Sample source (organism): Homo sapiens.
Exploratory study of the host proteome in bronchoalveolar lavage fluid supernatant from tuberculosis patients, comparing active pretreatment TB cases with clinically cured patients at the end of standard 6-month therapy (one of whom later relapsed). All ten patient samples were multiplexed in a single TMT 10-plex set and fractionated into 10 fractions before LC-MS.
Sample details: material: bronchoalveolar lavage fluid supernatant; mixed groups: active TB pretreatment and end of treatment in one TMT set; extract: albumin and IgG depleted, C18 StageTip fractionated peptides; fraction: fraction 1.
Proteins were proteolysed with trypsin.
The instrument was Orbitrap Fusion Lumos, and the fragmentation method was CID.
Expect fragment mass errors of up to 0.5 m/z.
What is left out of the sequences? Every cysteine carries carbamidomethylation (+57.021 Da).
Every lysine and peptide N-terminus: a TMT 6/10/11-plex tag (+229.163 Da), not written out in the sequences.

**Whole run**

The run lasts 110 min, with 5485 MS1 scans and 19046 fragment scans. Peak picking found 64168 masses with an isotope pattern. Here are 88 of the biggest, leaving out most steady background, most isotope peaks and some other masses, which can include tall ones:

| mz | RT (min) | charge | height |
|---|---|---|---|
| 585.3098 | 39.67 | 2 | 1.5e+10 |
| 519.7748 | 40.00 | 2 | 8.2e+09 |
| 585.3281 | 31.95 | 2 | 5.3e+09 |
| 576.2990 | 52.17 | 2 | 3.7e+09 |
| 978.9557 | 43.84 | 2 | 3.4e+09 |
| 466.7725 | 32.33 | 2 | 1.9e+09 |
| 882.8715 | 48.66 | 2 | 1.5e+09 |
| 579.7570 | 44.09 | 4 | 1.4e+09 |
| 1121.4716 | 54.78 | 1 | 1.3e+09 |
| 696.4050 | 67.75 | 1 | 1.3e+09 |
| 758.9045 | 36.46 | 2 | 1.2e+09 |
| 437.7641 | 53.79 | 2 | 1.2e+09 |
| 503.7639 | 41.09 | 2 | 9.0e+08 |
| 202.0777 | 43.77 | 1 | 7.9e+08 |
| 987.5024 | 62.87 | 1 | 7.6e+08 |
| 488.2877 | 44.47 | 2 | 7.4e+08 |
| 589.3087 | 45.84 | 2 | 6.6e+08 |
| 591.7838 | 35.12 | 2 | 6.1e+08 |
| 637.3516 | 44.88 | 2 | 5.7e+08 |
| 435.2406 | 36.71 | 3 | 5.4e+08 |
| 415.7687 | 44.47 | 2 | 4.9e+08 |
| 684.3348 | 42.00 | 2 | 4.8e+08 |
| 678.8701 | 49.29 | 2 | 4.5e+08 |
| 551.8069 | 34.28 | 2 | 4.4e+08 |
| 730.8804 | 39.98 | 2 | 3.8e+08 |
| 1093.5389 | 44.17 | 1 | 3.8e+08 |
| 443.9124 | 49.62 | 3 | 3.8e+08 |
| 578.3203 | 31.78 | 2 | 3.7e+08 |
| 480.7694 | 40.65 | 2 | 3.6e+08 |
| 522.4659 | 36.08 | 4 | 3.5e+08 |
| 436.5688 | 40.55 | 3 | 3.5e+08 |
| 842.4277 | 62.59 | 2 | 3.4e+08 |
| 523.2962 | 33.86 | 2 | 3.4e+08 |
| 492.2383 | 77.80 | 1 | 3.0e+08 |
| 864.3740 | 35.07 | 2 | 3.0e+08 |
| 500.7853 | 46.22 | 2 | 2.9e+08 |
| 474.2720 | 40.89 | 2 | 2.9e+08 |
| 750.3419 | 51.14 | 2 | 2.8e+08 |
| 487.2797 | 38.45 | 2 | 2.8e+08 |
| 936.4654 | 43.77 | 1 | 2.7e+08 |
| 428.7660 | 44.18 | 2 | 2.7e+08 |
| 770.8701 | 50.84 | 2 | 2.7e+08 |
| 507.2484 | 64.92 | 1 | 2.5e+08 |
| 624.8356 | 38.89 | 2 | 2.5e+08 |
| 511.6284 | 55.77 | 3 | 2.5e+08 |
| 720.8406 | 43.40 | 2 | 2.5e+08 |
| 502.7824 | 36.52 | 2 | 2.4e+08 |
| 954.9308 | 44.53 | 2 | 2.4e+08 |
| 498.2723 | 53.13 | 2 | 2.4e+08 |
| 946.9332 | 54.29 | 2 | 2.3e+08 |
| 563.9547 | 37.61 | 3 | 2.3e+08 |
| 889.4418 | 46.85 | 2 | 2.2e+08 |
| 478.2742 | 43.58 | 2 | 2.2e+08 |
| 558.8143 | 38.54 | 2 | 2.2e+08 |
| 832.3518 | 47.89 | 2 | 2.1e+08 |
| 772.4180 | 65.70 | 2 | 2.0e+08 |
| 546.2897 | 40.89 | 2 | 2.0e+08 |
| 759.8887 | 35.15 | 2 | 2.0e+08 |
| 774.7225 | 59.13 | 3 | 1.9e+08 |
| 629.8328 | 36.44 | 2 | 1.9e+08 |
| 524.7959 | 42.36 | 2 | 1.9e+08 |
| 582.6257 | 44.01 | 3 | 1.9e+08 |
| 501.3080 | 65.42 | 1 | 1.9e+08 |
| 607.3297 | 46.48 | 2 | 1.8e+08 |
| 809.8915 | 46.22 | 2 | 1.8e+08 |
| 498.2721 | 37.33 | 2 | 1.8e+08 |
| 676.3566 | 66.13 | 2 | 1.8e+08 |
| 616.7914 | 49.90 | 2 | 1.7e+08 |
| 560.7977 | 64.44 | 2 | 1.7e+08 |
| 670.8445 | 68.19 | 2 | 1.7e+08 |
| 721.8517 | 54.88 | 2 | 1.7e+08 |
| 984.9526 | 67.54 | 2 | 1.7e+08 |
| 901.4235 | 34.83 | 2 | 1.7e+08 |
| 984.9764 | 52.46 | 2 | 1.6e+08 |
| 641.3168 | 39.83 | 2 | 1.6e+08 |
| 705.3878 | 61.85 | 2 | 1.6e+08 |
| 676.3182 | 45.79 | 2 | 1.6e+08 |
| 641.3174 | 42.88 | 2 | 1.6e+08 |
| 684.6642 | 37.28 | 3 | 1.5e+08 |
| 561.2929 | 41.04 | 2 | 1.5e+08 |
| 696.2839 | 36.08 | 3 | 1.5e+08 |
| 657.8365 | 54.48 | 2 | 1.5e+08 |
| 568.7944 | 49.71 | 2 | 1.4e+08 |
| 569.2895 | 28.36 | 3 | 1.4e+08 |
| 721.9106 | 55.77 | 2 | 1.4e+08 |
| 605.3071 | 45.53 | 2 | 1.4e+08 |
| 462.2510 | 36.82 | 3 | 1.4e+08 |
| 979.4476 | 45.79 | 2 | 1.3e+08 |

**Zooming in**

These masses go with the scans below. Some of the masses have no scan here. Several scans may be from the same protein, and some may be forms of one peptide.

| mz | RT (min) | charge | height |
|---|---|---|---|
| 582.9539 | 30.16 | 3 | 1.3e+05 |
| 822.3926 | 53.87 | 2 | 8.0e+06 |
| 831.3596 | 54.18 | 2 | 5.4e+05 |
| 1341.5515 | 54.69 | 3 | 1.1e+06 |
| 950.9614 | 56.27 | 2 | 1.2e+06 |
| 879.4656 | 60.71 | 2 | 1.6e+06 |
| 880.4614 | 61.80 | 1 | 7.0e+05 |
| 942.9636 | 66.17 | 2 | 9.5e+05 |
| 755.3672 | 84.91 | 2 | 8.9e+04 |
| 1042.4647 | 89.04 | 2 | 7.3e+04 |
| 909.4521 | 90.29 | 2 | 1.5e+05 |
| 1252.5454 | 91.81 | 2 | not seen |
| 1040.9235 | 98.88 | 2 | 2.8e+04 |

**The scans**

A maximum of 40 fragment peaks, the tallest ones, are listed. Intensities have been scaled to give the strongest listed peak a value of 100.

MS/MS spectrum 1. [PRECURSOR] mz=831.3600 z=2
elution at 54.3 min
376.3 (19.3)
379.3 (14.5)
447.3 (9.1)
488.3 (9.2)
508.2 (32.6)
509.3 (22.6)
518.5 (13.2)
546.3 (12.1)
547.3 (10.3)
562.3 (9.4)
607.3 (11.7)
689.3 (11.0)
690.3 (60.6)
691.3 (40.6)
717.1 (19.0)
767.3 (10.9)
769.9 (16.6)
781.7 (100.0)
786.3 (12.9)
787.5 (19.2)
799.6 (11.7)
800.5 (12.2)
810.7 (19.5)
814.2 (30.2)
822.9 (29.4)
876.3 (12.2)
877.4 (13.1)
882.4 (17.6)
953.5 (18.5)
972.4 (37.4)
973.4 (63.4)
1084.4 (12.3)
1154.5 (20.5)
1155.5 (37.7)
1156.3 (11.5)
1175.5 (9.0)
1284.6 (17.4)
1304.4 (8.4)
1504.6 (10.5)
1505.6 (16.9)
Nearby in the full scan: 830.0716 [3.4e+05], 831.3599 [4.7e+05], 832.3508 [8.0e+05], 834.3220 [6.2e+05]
Annotation: 379.3 = y_3, 508.2 = y_4, 786.3 = y_6, 972.4 = y_8, 488.3 = b_2, 690.3 = b_4, 876.3 = b_6, 1154.5 = b_8
ID: EESDGEYDEFGR
How sure: strong, 90%
Could also be: -
From: Zinc finger Ran-binding domain-containing protein 2 (ZRANB2, O95218)

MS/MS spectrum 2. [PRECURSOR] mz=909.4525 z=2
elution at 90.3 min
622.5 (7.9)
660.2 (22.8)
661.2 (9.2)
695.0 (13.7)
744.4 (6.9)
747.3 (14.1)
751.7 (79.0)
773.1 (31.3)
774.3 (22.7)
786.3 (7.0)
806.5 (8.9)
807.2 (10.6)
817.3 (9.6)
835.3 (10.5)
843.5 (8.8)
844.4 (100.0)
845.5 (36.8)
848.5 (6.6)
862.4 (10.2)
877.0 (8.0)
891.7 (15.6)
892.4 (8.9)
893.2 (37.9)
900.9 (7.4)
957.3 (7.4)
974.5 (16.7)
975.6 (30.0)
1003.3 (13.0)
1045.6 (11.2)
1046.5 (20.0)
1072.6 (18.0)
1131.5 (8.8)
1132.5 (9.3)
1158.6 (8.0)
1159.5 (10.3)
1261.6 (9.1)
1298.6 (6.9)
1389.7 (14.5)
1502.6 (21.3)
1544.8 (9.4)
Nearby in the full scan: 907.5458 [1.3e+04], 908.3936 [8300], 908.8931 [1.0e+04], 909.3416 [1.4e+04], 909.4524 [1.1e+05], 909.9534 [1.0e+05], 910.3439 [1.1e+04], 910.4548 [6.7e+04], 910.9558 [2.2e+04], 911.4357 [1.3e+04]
Annotation: 974.5 = y_9, 1045.6 = y_10, 1158.6 = y_11, 660.2 = b_4, 773.1 = b_5, 844.4 = b_6, 1131.5 = b_9, 957.3 = y_9-NH3, 661.2 = b_4 M+1, 845.5 = b_6 M+1
ID: DDAELAGTEEQLQGL
How sure: moderate, 80%
Could also be: something unlisted - very weak, 20%
From: SAM and SH3 domain-containing protein 3 (SASH3, O75995), if the peptide is right

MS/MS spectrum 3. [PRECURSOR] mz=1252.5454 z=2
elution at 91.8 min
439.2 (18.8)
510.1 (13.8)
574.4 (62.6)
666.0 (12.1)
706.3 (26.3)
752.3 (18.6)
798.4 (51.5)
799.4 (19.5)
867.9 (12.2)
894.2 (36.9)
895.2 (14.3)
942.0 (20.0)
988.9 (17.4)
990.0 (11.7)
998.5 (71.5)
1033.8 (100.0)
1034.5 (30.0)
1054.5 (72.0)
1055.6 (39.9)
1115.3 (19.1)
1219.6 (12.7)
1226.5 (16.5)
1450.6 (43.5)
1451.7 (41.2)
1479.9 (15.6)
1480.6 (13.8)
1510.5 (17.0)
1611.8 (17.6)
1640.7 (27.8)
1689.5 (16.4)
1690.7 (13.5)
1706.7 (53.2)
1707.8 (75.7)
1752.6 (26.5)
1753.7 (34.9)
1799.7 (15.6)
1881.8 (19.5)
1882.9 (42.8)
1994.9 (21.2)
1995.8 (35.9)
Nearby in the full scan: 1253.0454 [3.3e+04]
Annotation: 439.2 = y_3, 510.1 = y_4, 752.3 = y_6, 1450.6 = y_12, 706.3 = b_4, 894.2 = b_6, 1054.5 = b_7, 1510.5 = b_11, 1752.6 = b_13, 1881.8 = b_14, 1994.9 = b_15, 895.2 = b_6 M+1, 1055.6 = b_7 M+1, 1451.7 = y_12 M+1, 1753.7 = b_13 M+1
ID: EEFASTCPDDEEIELAYEQ
How sure: strong, 90%
Could also be: -
From: Chloride intracellular channel protein 1 (CLIC1, O00299)

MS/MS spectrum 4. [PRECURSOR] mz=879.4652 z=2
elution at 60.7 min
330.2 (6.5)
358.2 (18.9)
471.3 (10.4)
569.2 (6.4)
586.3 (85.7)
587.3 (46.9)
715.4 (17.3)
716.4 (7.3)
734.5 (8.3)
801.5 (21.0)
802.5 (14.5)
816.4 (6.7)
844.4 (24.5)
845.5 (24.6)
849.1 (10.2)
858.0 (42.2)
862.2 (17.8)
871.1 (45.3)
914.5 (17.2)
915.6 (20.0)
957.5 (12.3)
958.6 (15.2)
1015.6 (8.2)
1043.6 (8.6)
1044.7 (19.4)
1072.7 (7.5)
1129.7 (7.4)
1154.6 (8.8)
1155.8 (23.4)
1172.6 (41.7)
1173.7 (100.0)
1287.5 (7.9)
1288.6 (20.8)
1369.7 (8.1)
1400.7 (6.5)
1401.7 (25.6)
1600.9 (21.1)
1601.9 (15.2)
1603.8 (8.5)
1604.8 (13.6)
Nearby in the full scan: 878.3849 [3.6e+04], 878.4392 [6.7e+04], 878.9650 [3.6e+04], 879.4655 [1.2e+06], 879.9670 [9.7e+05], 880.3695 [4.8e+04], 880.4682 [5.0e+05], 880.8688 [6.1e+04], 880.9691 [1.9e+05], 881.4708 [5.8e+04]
Annotation: 801.5 = y_8, 914.5 = y_9, 1043.6 = y_10, 1172.6 = y_11, 1287.5 = y_12, 1400.7 = y_13, 358.2 = b_1, 471.3 = b_2, 715.4 = b_4, 844.4 = b_5, 957.5 = b_6, 330.2 = a_1, 816.4 = a_5, 586.3 = y_5 or b_3, 1154.6 = y_11-H2O or b_9-H2O, 716.4 = b_4 M+1
ID: QLDEELGGTPVQSR
How sure: very strong, 99%
Could also be: -
From: Gelsolin (GSN, P06396)

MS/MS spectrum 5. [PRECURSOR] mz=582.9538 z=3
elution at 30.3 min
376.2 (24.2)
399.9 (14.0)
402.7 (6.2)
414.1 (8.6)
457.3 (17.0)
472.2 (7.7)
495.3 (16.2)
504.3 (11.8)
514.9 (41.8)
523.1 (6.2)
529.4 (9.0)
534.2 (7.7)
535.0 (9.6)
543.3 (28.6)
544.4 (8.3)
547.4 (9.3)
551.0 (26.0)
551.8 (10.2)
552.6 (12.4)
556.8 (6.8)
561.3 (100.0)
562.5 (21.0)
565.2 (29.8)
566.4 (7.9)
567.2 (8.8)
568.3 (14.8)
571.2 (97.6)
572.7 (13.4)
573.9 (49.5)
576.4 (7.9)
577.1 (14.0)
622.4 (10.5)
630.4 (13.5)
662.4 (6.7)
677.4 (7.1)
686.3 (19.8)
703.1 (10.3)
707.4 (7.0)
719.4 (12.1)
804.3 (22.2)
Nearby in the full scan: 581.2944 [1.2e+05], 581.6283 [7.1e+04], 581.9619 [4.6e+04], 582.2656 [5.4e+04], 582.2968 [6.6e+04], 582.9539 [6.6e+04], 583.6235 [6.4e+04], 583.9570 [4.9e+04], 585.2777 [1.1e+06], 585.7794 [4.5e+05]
Annotation: 376.2 = y_1, 504.3 = y_2, 561.3 = y_3, 662.4 = y_4, 719.4 = y_5, 495.3 = b_2, 399.9 = b_5²⁺, 457.3 = b_6²⁺, 514.9 = b_7²⁺, 622.4 = b_10²⁺, 677.4 = b_11-H2O²⁺, 543.3 = b_8²⁺ or y_3-H2O, 686.3 = b_11²⁺ or y_11-H2O²⁺, 577.1 = parent-H2O³⁺
ID: QHGMDDDGTGQK
How sure: very strong, 99%
Could also be: -
From: Gelsolin (GSN, P06396)

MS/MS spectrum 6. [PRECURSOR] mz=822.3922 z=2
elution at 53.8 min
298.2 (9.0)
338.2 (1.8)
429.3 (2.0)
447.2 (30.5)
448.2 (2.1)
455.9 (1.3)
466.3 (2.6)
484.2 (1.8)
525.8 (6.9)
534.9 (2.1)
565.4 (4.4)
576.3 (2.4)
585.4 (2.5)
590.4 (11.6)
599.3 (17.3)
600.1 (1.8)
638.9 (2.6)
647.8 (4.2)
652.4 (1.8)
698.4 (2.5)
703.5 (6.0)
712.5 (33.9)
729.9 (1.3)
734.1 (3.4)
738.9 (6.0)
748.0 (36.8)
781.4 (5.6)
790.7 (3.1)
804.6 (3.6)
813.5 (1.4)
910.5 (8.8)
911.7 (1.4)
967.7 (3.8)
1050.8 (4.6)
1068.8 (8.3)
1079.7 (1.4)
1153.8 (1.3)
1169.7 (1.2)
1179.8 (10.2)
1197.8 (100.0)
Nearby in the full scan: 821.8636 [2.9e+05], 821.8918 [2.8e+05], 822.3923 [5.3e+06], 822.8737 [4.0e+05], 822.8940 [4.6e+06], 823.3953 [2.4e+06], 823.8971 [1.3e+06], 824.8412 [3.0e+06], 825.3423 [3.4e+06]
Annotation: 447.2 = y_4, 576.3 = y_5, 466.3 = b_2, 565.4 = b_3, 652.4 = b_4, 781.4 = b_5, 910.5 = b_6, 967.7 = b_7, 1068.8 = b_8, 534.9 = b_8²⁺, 599.3 = b_9²⁺, 647.8 = b_10²⁺, 712.5 = b_11²⁺, 748.0 = b_12²⁺, 590.4 = b_9-H2O²⁺
ID: VHVSEEGTEPEAM
How sure: very strong, 99%
Could also be: -
From: Gelsolin (GSN, P06396)

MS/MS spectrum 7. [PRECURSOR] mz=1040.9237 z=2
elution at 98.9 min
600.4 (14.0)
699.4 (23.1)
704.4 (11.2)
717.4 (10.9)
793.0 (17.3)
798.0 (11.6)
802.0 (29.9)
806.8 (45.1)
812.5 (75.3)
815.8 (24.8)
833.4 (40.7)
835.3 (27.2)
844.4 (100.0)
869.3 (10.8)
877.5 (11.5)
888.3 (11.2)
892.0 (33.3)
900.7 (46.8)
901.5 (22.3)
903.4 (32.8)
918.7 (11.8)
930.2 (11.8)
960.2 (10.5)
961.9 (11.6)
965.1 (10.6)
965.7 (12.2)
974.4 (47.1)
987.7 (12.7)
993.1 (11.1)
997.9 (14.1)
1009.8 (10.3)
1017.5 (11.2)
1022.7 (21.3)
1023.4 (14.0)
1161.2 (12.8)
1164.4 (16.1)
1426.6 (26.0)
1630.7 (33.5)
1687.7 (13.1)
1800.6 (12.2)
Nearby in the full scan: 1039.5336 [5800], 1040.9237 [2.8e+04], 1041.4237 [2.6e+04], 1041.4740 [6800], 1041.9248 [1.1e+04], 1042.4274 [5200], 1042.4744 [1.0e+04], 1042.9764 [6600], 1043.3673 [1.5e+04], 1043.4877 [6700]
Annotation: 704.4 = b_4, 833.4 = b_5, 1164.4 = b_8, 1426.6 = b_10, 1630.7 = b_12, 1687.7 = b_13, 1800.6 = b_14, 1017.5 = b_7-H2O
ID: EESEESDEDM(+15.99)GFGLFD
How sure: very strong, 99%
Could also be: -
From: Large ribosomal subunit protein uL10 (RPLP0, P05388) (or a close relative)

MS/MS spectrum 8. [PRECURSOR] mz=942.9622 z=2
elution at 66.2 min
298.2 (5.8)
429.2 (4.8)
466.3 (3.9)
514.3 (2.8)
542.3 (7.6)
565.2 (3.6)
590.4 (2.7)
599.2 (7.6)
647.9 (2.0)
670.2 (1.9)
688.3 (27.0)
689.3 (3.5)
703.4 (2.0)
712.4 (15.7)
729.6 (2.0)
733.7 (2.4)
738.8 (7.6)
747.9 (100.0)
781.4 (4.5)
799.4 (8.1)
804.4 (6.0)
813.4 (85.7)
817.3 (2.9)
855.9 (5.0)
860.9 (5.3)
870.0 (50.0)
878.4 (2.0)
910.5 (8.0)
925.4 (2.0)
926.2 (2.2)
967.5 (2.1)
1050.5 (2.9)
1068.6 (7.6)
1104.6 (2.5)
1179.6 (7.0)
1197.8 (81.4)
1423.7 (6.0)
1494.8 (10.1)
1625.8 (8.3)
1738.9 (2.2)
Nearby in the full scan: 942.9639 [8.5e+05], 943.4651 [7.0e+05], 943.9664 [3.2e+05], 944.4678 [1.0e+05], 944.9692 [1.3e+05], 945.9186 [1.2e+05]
Relative to scan 6, this peptide measures about 241.14 Da heavier. Recurring here: scan 6's b_2, b_3, b_5, b_6, b_7, b_8, b_11²⁺ and b_12²⁺. Moved by the same mass: that scan's y_4 to 688.3 (y_6 here), y_5 to 817.3 (y_7 here).
Annotation: 688.3 = y_6, 817.3 = y_7, 1104.6 = y_10, 466.3 = b_2, 565.2 = b_3, 781.4 = b_5, 910.5 = b_6, 967.5 = b_7, 1068.6 = b_8, 1197.8 = b_9, 1423.7 = b_11, 712.4 = b_11²⁺, 1494.8 = b_12, 747.9 = b_12²⁺, 1625.8 = b_13, 813.4 = b_13²⁺, 1738.9 = b_14, 870.0 = b_14²⁺, 670.2 = y_6-H2O, 799.4 = y_7-H2O, 1050.5 = b_8-H2O, 1179.6 = b_9-H2O, 689.3 = y_6 M+1
ID: VHVSEEGTEPEAMLQ
How sure: very strong, 99%
Could also be: -
From: Gelsolin (GSN, P06396)

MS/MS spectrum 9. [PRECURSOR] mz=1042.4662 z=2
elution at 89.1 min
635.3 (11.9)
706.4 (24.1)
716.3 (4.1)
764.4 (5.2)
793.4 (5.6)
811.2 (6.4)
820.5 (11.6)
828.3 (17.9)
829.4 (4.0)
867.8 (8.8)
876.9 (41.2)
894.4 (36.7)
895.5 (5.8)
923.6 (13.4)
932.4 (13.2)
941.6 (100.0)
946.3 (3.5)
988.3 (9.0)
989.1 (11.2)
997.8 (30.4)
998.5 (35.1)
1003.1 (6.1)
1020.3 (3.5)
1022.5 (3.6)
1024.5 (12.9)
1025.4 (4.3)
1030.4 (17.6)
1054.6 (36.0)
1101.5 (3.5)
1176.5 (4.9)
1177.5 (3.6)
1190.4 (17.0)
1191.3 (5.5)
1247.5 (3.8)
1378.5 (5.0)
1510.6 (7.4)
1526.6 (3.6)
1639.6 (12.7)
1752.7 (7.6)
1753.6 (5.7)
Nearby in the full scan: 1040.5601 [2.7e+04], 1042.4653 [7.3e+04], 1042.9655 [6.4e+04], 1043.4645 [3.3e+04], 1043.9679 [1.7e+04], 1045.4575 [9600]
Compared with scan 3, this peptide measures about 420.16 Da lighter. The peaks in common include that scan's b_4, b_6, b_7, b_11 and b_13. Shifted by that mass: scan 3's y_12 to 1030.4 (y_9 here).
Annotation: 1030.4 = y_9, 1190.4 = y_10, 1378.5 = y_12, 635.3 = b_3, 706.4 = b_4, 793.4 = b_5, 894.4 = b_6, 1054.6 = b_7, 1510.6 = b_11, 1639.6 = b_12, 1752.7 = b_13, 895.5 = b_6 M+1, 1191.3 = y_10 M+1, 1753.6 = b_13 M+1
ID: EEFASTCPDDEEIELA
How sure: very strong, 99%
Could also be: -
From: Chloride intracellular channel protein 1 (CLIC1, O00299)

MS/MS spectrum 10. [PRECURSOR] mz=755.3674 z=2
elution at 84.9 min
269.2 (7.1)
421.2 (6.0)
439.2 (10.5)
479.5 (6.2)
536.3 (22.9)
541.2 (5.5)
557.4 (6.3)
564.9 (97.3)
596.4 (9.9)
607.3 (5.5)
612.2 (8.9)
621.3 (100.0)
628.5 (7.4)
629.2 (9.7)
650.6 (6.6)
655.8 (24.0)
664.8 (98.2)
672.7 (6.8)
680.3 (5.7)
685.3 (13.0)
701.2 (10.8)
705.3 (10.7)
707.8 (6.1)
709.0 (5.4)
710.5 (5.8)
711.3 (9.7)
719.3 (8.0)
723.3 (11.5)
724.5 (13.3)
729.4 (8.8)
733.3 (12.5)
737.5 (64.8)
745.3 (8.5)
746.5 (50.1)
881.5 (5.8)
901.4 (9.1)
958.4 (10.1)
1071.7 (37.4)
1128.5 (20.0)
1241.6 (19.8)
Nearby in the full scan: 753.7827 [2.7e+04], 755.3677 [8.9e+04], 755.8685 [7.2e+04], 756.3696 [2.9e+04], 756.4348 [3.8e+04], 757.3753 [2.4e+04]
Annotation: 269.2 = y_2, 439.2 = y_4, 724.5 = y_7, 557.4 = b_3, 685.3 = b_4, 901.4 = b_6, 958.4 = b_7, 1071.7 = b_8, 1128.5 = b_9, 1241.6 = b_10, 421.2 = y_4-H2O, 746.5 = parent-H2O²⁺
ID: DPDQTDGLGLSY
How sure: very strong, 99%
Could also be: -
From: Gelsolin (GSN, P06396)

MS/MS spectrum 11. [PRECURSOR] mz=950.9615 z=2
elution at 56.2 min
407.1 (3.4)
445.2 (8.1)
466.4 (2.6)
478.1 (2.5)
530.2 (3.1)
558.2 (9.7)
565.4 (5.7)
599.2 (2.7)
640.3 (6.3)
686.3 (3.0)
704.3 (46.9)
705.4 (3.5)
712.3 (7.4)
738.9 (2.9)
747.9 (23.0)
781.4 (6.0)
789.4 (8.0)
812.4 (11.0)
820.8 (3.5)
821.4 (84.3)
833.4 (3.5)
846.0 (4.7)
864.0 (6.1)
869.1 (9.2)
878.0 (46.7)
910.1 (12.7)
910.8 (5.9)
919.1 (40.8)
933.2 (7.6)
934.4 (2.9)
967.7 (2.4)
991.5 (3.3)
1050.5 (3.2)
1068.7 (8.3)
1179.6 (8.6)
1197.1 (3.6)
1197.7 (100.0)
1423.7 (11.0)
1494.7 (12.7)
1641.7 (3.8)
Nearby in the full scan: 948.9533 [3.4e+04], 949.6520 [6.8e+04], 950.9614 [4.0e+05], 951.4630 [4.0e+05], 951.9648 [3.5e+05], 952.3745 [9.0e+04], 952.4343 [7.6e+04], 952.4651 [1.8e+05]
Relative to scan 8, this peptide measures about 16.00 Da heavier. The peaks in common include that scan's b_3, b_5, b_7, b_8, b_9, b_11, b_12 and b_12²⁺. Shifted by that mass, divided by the ion's charge: that scan's b_13 to 1641.7, b_13²⁺ to 821.4, b_14²⁺ to 878.0, y_6 to 704.3, y_7 to 833.4.
Annotation: 407.1 = y_3, 478.1 = y_4, 704.3 = y_6, 833.4 = y_7, 934.4 = y_8, 991.5 = y_9, 466.4 = b_2, 565.4 = b_3, 781.4 = b_5, 967.7 = b_7, 1068.7 = b_8, 1197.7 = b_9, 1423.7 = b_11, 1494.7 = b_12, 747.9 = b_12²⁺, 1641.7 = b_13, 821.4 = b_13²⁺, 878.0 = b_14²⁺, 686.3 = y_6-H2O, 1050.5 = b_8-H2O, 1179.6 = b_9-H2O, 812.4 = b_13-H2O²⁺, 869.1 = b_14-H2O²⁺, 705.4 = y_6 M+1
ID: VHVSEEGTEPEAM(+15.99)LQ
How sure: very strong, 99%
Could also be: -
From: Gelsolin (GSN, P06396)

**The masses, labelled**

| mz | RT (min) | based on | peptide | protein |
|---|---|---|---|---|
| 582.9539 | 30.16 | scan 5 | QHGMDDDGTGQK | GSN |
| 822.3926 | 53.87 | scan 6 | VHVSEEGTEPEAM | GSN |
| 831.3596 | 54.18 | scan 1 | EESDGEYDEFGR | ZRANB2 |
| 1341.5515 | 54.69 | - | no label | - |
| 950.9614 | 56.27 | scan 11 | VHVSEEGTEPEAM(+15.99)LQ | GSN |
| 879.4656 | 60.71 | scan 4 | QLDEELGGTPVQSR | GSN |
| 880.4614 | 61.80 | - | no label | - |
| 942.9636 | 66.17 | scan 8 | VHVSEEGTEPEAMLQ | GSN |
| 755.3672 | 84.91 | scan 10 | DPDQTDGLGLSY | GSN |
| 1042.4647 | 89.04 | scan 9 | EEFASTCPDDEEIELA | CLIC1 |
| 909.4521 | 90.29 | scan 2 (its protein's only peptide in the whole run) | DDAELAGTEEQLQGL (uncertain) | SASH3, if the peptide is right (rests on one peptide) |
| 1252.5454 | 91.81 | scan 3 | EEFASTCPDDEEIELAYEQ | CLIC1 |
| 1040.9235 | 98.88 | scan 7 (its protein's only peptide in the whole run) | EESEESDEDM(+15.99)GFGLFD | RPLP0 (or a close relative) (rests on one peptide) |

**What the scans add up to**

- Scans 3 and 9: 2 peptides of Chloride intracellular channel protein 1 (CLIC1, O00299). These scans cover residues 217-235 of its 241 residues.
- Scans 4, 5, 6, 8, 10 and 11: 5 peptides of Gelsolin (GSN, P06396). These scans cover residues 258-272, 398-409, 436-447 and 512-525 of its 782 residues.